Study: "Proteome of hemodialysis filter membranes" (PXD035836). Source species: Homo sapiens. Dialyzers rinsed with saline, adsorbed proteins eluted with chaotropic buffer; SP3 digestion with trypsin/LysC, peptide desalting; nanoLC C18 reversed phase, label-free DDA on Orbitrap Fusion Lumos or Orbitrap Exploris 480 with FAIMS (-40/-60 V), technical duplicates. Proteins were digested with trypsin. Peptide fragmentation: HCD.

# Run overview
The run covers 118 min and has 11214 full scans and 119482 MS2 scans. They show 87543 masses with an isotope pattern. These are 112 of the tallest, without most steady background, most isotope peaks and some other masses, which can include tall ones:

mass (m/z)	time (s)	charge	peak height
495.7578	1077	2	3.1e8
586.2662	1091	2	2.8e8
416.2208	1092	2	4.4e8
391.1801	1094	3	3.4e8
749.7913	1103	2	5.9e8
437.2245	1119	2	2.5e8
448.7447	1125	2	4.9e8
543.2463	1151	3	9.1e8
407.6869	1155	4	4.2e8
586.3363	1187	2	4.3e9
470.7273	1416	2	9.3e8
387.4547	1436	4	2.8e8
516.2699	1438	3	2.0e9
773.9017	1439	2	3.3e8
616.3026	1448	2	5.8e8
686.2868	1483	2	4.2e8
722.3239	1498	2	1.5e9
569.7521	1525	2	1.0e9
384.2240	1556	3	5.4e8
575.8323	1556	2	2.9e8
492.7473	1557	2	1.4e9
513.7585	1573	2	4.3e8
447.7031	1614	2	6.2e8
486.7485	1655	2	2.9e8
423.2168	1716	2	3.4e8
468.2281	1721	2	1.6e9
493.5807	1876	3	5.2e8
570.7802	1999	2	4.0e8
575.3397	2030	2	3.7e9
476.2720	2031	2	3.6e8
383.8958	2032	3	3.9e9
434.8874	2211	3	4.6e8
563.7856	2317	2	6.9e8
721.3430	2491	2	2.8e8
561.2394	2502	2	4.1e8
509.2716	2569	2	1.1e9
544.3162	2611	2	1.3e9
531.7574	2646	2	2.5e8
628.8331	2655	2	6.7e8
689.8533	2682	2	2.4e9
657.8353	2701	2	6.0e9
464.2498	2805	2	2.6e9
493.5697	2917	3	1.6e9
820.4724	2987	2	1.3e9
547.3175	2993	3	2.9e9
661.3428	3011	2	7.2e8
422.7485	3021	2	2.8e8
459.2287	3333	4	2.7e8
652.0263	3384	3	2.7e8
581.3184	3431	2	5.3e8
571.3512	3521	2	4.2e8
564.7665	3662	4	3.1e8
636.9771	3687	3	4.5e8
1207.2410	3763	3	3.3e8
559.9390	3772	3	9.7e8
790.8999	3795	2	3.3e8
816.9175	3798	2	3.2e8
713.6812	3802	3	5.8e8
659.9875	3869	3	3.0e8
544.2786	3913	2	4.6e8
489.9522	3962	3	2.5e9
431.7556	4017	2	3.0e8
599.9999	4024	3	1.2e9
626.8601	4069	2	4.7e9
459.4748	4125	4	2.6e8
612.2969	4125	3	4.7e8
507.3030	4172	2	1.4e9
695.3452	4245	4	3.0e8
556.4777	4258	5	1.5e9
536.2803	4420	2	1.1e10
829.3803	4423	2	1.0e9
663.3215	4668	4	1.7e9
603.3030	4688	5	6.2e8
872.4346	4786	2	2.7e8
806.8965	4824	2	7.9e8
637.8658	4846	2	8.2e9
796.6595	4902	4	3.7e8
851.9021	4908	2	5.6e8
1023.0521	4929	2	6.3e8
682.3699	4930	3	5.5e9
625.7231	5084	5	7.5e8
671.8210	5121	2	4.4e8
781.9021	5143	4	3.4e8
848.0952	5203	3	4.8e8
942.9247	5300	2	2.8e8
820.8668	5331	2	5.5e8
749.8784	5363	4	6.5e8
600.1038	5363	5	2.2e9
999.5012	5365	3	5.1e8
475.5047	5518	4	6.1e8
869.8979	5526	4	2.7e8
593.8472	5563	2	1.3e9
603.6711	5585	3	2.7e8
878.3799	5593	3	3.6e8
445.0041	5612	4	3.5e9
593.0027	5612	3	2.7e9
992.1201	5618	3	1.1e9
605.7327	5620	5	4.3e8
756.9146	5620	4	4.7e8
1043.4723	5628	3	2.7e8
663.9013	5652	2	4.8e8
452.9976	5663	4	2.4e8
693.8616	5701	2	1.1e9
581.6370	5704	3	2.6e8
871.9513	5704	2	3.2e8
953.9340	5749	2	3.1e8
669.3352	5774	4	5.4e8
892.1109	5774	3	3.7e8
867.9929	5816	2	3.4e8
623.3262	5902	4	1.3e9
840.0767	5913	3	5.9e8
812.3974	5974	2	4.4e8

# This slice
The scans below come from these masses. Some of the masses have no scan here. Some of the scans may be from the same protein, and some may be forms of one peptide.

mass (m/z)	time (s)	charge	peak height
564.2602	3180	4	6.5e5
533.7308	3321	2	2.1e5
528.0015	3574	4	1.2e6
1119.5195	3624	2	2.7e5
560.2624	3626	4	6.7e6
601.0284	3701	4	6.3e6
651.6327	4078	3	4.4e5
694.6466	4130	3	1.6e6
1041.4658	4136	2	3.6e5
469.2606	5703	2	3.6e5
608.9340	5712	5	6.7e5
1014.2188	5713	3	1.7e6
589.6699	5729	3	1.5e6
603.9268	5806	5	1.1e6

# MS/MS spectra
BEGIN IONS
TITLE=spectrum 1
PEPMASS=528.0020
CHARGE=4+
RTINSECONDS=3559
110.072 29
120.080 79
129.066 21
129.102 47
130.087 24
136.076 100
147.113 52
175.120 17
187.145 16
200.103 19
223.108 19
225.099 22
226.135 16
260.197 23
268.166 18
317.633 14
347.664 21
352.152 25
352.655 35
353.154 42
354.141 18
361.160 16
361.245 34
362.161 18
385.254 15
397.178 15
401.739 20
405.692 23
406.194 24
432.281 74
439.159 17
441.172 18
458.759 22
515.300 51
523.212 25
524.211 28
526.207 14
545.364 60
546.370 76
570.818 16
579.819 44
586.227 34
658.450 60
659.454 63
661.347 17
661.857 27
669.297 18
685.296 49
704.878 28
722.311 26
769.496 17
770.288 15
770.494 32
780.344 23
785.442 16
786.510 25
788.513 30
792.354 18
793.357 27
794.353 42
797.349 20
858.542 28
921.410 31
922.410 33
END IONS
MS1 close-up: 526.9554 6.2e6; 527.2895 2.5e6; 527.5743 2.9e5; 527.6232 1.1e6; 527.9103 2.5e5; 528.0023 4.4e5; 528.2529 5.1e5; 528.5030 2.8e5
Putative peptide: SHESMESYELNPFINRR [almost certain, 99%]
Protein: Matrix Gla protein (MGP, P08493)
Assigned peaks:
  175.12 y1
  401.74 y6(2+)
  268.17 y6(3+)
  458.76 y7(2+)
  515.30 y8(2+)
  579.82 y9(2+)
  661.35 y10(2+)
  704.88 y11(2+)
  225.10 b2
  354.14 b3
  441.17 b4
  785.44 y6-NH3
  570.82 y9-H2O(2+)
  770.29 b7-H2O
  406.19 internal YEL
  110.07 H immonium
  120.08 F immonium
  136.08 Y immonium

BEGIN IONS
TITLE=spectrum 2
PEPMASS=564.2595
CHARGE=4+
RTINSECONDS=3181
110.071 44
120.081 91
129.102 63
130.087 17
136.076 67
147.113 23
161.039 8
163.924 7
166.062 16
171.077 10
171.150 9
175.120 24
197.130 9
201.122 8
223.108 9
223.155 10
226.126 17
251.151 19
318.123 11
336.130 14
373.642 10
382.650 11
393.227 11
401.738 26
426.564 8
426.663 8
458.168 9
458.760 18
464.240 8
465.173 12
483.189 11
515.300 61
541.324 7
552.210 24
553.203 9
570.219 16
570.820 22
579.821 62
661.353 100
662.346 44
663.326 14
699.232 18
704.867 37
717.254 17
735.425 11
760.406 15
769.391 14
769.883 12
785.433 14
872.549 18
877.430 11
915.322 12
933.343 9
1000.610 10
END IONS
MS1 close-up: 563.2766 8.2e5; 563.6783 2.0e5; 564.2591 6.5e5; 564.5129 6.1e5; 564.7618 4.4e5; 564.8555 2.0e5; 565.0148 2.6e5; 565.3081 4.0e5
Relative to scan 1, the neutral mass is about 145.03 Da heavier. Recurring here: that scan's y1, y6(2+), y7(2+), y8(2+), y9(2+), y10(2+) and y11(2+).
Putative peptide: ESHESM(+15.99)ESYELNPFINRR [almost certain, 99%]
Protein: Matrix Gla protein (MGP, P08493)
Assigned peaks:
  175.12 y1
  401.74 y6(2+)
  458.76 y7(2+)
  515.30 y8(2+)
  579.82 y9(2+)
  661.35 y10(2+)
  704.87 y11(2+)
  769.39 y12(2+)
  483.19 b4
  570.22 b5
  717.25 b6
  933.34 b8
  541.32 y4-NH3
  785.43 y6-NH3
  393.23 y6-NH3(2+)
  570.82 y9-H2O(2+)
  877.43 y14-H2O(2+)
  336.13 b3-H2O
  465.17 b4-H2O
  552.21 b5-H2O
  699.23 b6-H2O
  915.32 b8-H2O
  458.17 b8-H2O(2+)
  110.07 H immonium
  120.08 F immonium
  136.08 Y immonium

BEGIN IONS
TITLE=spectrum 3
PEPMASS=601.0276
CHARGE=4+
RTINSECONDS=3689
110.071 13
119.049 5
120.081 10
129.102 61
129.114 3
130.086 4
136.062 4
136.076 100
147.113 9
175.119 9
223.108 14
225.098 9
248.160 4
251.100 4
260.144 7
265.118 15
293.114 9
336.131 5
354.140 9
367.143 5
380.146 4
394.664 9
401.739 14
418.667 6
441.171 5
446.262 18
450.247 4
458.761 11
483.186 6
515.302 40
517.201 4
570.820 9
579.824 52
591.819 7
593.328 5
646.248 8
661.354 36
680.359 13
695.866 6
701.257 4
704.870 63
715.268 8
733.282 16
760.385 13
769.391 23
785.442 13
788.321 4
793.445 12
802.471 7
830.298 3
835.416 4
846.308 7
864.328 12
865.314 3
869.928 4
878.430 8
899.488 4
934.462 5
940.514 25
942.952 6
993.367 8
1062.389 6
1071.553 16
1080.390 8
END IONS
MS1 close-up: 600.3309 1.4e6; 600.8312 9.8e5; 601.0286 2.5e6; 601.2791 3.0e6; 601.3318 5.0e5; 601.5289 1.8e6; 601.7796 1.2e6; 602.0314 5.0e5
Against scan 1, the neutral mass is about 292.10 Da heavier. Recurring here: scan 1's y1, y6(2+), y7(2+), y8(2+), y9(2+), y10(2+) and y11(2+). Shifted by that mass: that scan's b2 to 517.20 (b4 here), b3 to 646.25 (b5 here), b4 to 733.28 (b6 here).
Putative peptide: YESHESMESYELNPFINRR [almost certain, 99%]
Protein: Matrix Gla protein (MGP, P08493)
Assigned peaks:
  175.12 y1
  802.47 y6
  401.74 y6(2+)
  458.76 y7(2+)
  515.30 y8(2+)
  579.82 y9(2+)
  661.35 y10(2+)
  704.87 y11(2+)
  769.39 y12(2+)
  878.43 y14(2+)
  942.95 y15(2+)
  293.11 b2
  380.15 b3
  517.20 b4
  646.25 b5
  733.28 b6
  367.14 b6(2+)
  864.33 b7
  993.37 b8
  1080.39 b9
  785.44 y6-NH3
  899.49 y7-NH3
  450.25 y7-NH3(2+)
  570.82 y9-H2O(2+)
  695.87 y11-H2O(2+)
  760.39 y12-H2O(2+)
  715.27 b6-H2O
  846.31 b7-H2O
  1062.39 b9-H2O
  265.12 a2
  225.10 internal SH
  336.13 internal ESH-H2O
  354.14 internal ESH
  441.17 internal SHES
  483.19 internal ESHE
  110.07 H immonium
  120.08 F immonium
  129.11 R immonium
  136.08 Y immonium

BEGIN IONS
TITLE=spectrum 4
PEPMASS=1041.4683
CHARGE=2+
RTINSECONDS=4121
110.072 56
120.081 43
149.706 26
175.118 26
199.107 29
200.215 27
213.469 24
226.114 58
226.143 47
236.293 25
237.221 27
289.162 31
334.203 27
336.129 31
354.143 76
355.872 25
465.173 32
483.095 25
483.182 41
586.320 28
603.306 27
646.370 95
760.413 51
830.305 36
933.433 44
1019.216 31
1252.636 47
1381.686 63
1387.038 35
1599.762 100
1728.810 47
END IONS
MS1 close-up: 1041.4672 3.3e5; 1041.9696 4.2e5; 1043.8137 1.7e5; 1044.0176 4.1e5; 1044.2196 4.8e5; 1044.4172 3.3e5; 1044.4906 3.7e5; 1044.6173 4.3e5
Putative peptide: ESHESMESYELNPFINR [almost certain, 99%]
Protein: Matrix Gla protein (MGP, P08493)
Assigned peaks:
  175.12 y1
  289.16 y2
  646.37 y5
  760.41 y6
  1252.64 y10
  1381.69 y11
  1599.76 y13
  1728.81 y14
  933.43 y15(2+)
  354.14 b3
  483.18 b4
  830.31 b7
  336.13 b3-H2O
  465.17 b4-H2O
  110.07 H immonium
  120.08 F immonium

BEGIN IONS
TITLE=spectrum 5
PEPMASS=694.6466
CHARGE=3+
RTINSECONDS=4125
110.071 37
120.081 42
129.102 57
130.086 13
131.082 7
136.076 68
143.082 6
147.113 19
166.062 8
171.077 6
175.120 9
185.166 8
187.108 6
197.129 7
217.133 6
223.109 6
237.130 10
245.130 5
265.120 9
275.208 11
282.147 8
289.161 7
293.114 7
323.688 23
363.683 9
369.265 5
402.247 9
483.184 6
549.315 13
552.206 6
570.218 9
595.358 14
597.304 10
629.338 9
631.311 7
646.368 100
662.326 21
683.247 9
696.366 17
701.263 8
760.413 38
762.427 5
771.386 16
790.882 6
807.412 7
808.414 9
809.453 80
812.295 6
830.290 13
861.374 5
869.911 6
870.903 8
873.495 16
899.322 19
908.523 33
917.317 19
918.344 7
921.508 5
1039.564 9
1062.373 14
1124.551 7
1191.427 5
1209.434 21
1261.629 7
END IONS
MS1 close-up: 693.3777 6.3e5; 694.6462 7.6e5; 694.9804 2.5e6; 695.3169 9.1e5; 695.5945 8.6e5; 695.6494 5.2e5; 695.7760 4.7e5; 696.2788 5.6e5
The same neutral mass as scan 4, at another charge and at about the same time. Shared peaks include that scan's b4, b7, y1, y2, y5 and y6.
Putative peptide: ESHESMESYELNPFINR [almost certain, 99%]
Protein: Matrix Gla protein (MGP, P08493)
Assigned peaks:
  175.12 y1
  289.16 y2
  402.25 y3
  549.32 y4
  646.37 y5
  323.69 y5(2+)
  760.41 y6
  873.50 y7
  483.18 b4
  570.22 b5
  701.26 b6
  830.29 b7
  1209.43 b10
  629.34 y5-NH3
  552.21 b5-H2O
  683.25 b6-H2O
  812.30 b7-H2O
  899.32 b8-H2O
  1062.37 b9-H2O
  1191.43 b10-H2O
  217.13 internal PF-CO
  245.13 internal PF
  265.12 internal YE-CO
  293.11 internal YE
  110.07 H immonium
  120.08 F immonium
  136.08 Y immonium

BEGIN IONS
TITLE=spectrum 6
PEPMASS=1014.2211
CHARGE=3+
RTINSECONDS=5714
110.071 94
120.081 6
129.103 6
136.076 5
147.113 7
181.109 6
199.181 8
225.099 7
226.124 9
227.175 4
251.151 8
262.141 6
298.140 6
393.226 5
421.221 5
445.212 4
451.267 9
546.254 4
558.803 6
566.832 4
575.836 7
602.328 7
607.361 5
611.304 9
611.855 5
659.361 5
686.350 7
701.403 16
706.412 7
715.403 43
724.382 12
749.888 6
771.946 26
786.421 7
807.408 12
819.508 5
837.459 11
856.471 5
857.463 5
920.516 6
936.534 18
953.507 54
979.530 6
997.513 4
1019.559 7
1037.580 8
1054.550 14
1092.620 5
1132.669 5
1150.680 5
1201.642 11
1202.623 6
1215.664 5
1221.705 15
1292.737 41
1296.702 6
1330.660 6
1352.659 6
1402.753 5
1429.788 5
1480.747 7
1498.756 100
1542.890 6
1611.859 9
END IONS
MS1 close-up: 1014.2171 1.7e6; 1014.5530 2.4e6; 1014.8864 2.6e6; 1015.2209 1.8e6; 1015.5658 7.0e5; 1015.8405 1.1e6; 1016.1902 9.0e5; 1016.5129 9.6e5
Putative peptide: LLSHC(+57.02)LLVTLAAHLPAEFTPAVH(+15.99)ASLDK [more likely than not, 65%]; or LLSHC(+57.02)LLVTLAAHLPAEFTP(+15.99)AVHASLDK [less likely, 5%]
Protein: Hemoglobin subunit alpha (HBA1, P69905) (or a close relative), if the peptide is right
Assigned peaks (best match):
  147.11 y1
  262.14 y2
  686.35 y6
  953.51 y9
  1054.55 y10
  1201.64 y11
  1330.66 y12
  1498.76 y14
  749.89 y14(2+)
  1611.86 y15
  1215.66 y23(2+)
  227.18 b2
  451.27 b4
  611.30 b5
  724.38 b6
  837.46 b7
  936.53 b8
  1037.58 b9
  1150.68 b10
  575.84 b10(2+)
  1221.71 b11
  1292.74 b12
  1429.79 b13
  715.40 b13(2+)
  1542.89 b14
  771.95 b14(2+)
  920.52 b17(2+)
  129.10 y1-H2O
  1480.75 y14-H2O
  1019.56 b9-H2O
  1132.67 b10-H2O
  566.83 b10-H2O(2+)
  706.41 b13-H2O(2+)
  199.18 a2
  225.10 internal SH
  251.15 internal HL
  298.14 internal PAE
  393.23 internal LAAH
  421.22 internal PAVH(+15.99)
  445.21 internal PAEF
  546.25 internal PAEFT
  110.07 H immonium
  120.08 F immonium

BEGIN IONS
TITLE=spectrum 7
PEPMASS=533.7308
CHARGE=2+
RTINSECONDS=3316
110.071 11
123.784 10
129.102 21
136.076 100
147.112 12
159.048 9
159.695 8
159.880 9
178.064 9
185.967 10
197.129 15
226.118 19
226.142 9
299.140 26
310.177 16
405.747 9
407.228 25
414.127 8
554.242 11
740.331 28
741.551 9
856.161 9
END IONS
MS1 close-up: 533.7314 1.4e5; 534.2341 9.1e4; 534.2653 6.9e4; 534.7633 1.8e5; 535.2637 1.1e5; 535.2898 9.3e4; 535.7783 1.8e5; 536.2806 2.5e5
Putative peptide: YYWDEYK [almost certain, 98%]
Protein: E3 ubiquitin-protein ligase RNF123 (RNF123, Q5XPI4)
Assigned peaks:
  147.11 y1
  310.18 y2
  554.24 y4
  740.33 y5
  129.10 y1-H2O
  299.14 a2
  136.08 Y immonium

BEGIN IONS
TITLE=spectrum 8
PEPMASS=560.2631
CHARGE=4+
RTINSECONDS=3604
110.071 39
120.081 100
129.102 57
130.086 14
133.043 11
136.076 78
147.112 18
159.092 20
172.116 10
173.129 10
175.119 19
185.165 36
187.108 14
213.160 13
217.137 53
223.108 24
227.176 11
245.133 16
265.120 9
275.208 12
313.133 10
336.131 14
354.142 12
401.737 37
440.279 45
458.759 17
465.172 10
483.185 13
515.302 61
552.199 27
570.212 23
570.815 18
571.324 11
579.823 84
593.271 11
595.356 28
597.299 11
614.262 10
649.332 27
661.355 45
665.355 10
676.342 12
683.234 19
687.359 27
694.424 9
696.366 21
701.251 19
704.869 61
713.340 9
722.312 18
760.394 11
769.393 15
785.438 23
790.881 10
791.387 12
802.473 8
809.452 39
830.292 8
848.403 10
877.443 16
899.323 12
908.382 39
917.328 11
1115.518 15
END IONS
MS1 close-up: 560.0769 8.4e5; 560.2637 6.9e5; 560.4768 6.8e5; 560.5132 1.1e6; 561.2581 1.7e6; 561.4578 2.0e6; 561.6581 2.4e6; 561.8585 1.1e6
Against scan 2, this peptide measures about 15.99 Da lighter. Shared peaks include that scan's y1, y6(2+), y7(2+), y8(2+), y9(2+), y10(2+), y11(2+) and y12(2+). Shifted by that mass: scan 2's b6 to 701.25.
Putative peptide: ESHESMESYELNPFINRR [almost certain, 99%]
Protein: Matrix Gla protein (MGP, P08493)
Assigned peaks:
  175.12 y1
  802.47 y6
  401.74 y6(2+)
  458.76 y7(2+)
  515.30 y8(2+)
  579.82 y9(2+)
  661.36 y10(2+)
  704.87 y11(2+)
  769.39 y12(2+)
  354.14 b3
  483.19 b4
  570.21 b5
  701.25 b6
  830.29 b7
  917.33 b8
  785.44 y6-NH3
  570.82 y9-H2O(2+)
  696.37 y11-NH3(2+)
  760.39 y12-H2O(2+)
  336.13 b3-H2O
  465.17 b4-H2O
  552.20 b5-H2O
  683.23 b6-H2O
  899.32 b8-H2O
  110.07 H immonium
  120.08 F immonium
  136.08 Y immonium

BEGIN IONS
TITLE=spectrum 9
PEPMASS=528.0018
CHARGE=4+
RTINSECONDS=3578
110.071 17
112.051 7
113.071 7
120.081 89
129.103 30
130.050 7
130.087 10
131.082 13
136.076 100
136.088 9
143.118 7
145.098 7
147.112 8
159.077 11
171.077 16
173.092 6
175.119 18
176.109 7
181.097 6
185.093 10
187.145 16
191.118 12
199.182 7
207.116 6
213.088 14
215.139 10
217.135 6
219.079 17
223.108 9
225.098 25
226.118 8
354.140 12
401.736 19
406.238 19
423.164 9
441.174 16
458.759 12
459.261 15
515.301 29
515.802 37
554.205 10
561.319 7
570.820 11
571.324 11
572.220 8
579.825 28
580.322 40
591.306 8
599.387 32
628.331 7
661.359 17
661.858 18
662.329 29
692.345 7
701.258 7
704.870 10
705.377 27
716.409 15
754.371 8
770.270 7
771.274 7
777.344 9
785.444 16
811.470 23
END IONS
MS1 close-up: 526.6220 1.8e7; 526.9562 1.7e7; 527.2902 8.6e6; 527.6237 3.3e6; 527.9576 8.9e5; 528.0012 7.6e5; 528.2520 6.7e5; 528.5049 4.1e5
Same precursor as scan 1 and at about the same time. The peaks in common include that scan's b4, y1, y6(2+), y7(2+), y8(2+), y9(2+), y10(2+) and y11(2+).
Putative peptide: SHESMESYELNPFINRR [almost certain, 99%]
Protein: Matrix Gla protein (MGP, P08493)
Assigned peaks:
  175.12 y1
  401.74 y6(2+)
  458.76 y7(2+)
  515.30 y8(2+)
  579.83 y9(2+)
  661.36 y10(2+)
  704.87 y11(2+)
  225.10 b2
  354.14 b3
  441.17 b4
  572.22 b5
  701.26 b6
  785.44 y6-NH3
  570.82 y9-H2O(2+)
  423.16 b4-H2O
  554.21 b5-H2O
  770.27 b7-H2O
  219.08 internal SM
  110.07 H immonium
  120.08 F immonium
  136.08 Y immonium
  515.80 y8(2+)+i
  571.32 y9-H2O(2+)+i
  580.32 y9(2+)+i
  661.86 y10(2+)+i

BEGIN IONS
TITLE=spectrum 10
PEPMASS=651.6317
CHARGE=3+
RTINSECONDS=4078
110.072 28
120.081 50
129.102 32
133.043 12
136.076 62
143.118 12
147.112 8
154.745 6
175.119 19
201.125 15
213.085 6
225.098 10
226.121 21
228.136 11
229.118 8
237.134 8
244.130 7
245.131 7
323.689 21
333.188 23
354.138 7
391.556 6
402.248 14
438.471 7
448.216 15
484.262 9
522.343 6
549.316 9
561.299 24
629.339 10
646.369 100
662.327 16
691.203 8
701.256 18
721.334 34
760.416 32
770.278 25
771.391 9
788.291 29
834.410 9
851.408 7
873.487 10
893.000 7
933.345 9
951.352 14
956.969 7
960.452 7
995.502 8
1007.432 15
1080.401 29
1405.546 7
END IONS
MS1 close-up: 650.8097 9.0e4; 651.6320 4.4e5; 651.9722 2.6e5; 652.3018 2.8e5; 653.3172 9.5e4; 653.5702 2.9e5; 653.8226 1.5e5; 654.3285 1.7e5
Against scan 5, this peptide measures about 129.04 Da lighter. The peaks in common include scan 5's y1, y3, y4, y5, y5(2+), y6 and y7. Shifted by that mass: scan 5's b4 to 354.14 (b3 here), b7 to 701.26 (b6 here), b10 to 1080.40 (b9 here).
Putative peptide: SHESMESYELNPFINR [almost certain, 99%]
Protein: Matrix Gla protein (MGP, P08493)
Assigned peaks:
  175.12 y1
  402.25 y3
  549.32 y4
  646.37 y5
  323.69 y5(2+)
  760.42 y6
  873.49 y7
  225.10 b2
  354.14 b3
  701.26 b6
  788.29 b7
  951.35 b8
  1080.40 b9
  629.34 y5-NH3
  770.28 b7-H2O
  933.35 b8-H2O
  228.14 internal LN
  245.13 internal PF
  110.07 H immonium
  120.08 F immonium
  136.08 Y immonium

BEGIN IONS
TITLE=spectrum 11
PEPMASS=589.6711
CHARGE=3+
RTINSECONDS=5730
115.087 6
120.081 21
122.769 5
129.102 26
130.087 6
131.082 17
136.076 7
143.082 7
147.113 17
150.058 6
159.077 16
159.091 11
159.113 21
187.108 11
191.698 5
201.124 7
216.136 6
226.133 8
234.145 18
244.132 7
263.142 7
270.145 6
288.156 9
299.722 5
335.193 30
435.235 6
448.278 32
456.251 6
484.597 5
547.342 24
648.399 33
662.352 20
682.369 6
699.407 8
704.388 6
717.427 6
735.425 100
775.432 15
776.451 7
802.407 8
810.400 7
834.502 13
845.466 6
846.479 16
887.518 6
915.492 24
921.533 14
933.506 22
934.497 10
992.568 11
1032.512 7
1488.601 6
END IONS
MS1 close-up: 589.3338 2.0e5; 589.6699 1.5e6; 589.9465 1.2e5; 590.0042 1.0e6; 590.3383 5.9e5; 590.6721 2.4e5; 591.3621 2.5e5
Putative peptide: ASLDKFLASVSTVLTSK [almost certain, 99%]
Protein: Hemoglobin subunit alpha (HBA1, P69905) (or a close relative)
Assigned peaks:
  147.11 y1
  234.15 y2
  335.19 y3
  448.28 y4
  547.34 y5
  648.40 y6
  735.43 y7
  834.50 y8
  921.53 y9
  992.57 y10
  159.08 b2
  662.35 b6
  775.43 b7
  846.48 b8
  933.51 b9
  129.10 y1-H2O
  130.09 y1-NH3
  216.14 y2-H2O
  915.49 b9-H2O
  131.08 a2
  159.11 internal SV-CO
  187.11 internal SV
  201.12 internal SL
  270.15 internal VST-H2O
  288.16 internal VST
  120.08 F immonium

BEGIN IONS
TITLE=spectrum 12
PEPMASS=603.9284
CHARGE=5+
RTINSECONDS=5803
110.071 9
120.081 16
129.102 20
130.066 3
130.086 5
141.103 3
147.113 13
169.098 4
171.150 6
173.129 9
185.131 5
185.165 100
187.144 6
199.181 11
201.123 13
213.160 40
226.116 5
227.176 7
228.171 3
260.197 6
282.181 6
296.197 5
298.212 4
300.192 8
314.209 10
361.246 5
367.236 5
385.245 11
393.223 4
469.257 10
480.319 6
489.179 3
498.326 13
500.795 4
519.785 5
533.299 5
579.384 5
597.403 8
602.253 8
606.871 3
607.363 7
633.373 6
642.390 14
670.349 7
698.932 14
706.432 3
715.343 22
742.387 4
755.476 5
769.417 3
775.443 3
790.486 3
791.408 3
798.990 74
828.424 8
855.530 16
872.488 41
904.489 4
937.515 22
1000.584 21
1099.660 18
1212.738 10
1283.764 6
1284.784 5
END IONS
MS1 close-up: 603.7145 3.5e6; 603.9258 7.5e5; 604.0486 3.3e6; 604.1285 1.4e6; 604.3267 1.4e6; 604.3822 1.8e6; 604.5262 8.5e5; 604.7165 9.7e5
Putative peptide: LLSHC(+47.98)LLVTLAAHLPAEFTPAVHASLDK [about even, 40%]
Protein: Hemoglobin subunit alpha (HBA1, P69905) (or a close relative), if the peptide is right
Assigned peaks:
  147.11 y1
  533.30 y5
  670.35 y6
  769.42 y7
  937.52 y9
  469.26 y9(2+)
  519.79 y10(2+)
  227.18 b2
  314.21 b3
  602.25 b5
  715.34 b6
  828.42 b7
  129.10 y1-H2O
  130.09 y1-NH3
  296.20 b3-H2O
  199.18 a2
  282.18 internal LPA
  385.25 internal VTLA
  393.22 internal LAAH
  489.18 internal LSHC(+47.98)
  110.07 H immonium
  120.08 F immonium

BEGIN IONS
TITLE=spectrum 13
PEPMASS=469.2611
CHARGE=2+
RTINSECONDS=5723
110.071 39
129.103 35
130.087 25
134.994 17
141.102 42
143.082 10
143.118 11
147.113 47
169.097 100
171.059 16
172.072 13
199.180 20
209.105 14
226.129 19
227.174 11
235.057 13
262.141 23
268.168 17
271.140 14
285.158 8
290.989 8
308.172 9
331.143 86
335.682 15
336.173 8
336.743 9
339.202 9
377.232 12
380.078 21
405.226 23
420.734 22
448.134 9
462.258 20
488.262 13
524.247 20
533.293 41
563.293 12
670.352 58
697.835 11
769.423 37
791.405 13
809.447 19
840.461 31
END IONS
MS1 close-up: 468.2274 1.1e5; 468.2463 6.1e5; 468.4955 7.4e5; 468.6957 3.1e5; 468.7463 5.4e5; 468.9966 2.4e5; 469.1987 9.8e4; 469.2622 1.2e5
Putative peptide: PAVHASLDK [almost certain, 99%]
Protein: Hemoglobin subunit alpha (HBA1, P69905) (or a close relative)
Assigned peaks:
  147.11 y1
  262.14 y2
  462.26 y4
  533.29 y5
  670.35 y6
  335.68 y6(2+)
  769.42 y7
  840.46 y8
  420.73 y8(2+)
  169.10 b2
  268.17 b3
  405.23 b4
  563.29 b6
  791.41 b8
  129.10 y1-H2O
  130.09 y1-NH3
  141.10 a2
  377.23 a4
  209.11 internal HA
  308.17 internal AVH
  110.07 H immonium

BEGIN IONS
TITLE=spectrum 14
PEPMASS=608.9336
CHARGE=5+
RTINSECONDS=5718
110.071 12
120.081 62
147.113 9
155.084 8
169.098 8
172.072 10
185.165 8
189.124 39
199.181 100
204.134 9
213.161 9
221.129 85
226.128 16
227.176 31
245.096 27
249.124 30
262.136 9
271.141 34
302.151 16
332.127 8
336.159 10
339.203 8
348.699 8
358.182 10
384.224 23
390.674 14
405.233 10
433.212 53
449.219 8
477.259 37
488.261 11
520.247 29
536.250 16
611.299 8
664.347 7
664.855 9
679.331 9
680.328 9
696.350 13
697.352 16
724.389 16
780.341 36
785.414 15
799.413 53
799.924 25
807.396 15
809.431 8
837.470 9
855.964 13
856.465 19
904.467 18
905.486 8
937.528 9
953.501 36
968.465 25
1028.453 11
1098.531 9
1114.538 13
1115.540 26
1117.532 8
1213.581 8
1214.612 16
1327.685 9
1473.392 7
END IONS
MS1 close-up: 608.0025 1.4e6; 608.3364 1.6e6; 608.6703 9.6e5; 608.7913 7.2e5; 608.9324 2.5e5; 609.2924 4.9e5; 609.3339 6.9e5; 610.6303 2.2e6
Putative peptide: LLSHC(+57.02)LLVTLAAHLPAEFTPAVH(+15.99)ASLDK [less likely, 35%]
Protein: Hemoglobin subunit alpha (HBA1, P69905) (or a close relative), if the peptide is right
Assigned peaks:
  147.11 y1
  262.14 y2
  785.41 y7
  856.47 y8
  953.50 y9
  477.26 y9(2+)
  227.18 b2
  611.30 b5
  724.39 b6
  837.47 b7
  199.18 a2
  110.07 H immonium
  120.08 F immonium

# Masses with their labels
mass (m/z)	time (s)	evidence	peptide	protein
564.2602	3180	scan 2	ESHESM(+15.99)ESYELNPFINRR	MGP
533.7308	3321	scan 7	YYWDEYK	RNF123
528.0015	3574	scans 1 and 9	SHESMESYELNPFINRR	MGP
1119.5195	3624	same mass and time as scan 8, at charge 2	ESHESMESYELNPFINRR	MGP
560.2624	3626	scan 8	ESHESMESYELNPFINRR	MGP
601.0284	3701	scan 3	YESHESMESYELNPFINRR	MGP
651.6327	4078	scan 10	SHESMESYELNPFINR	MGP
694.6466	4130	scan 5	ESHESMESYELNPFINR	MGP
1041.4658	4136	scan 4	ESHESMESYELNPFINR	MGP
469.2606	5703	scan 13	PAVHASLDK	HBA1 (or a close relative)
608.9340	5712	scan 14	LLSHC(+57.02)LLVTLAAHLPAEFTPAVH(+15.99)ASLDK (only a guess)	HBA1 (or a close relative), if the peptide is right
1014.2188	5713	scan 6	LLSHC(+57.02)LLVTLAAHLPAEFTPAVH(+15.99)ASLDK (uncertain)	HBA1 (or a close relative), if the peptide is right
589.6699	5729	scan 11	ASLDKFLASVSTVLTSK	HBA1 (or a close relative)
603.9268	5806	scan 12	LLSHC(+47.98)LLVTLAAHLPAEFTPAVHASLDK (only a guess)	HBA1 (or a close relative), if the peptide is right

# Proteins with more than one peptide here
- Scans 1, 2, 3, 4, 5, 8, 9 and 10: 5 peptides of Matrix Gla protein (MGP, P08493). These scans cover residues 20-38 of its 103 residues.
- Scans 11 and 13: 2 peptides of Hemoglobin subunit alpha (HBA1, P69905). These scans cover residues 120-140 of its 142 residues. Scans 6, 12 and 14 may belong here too.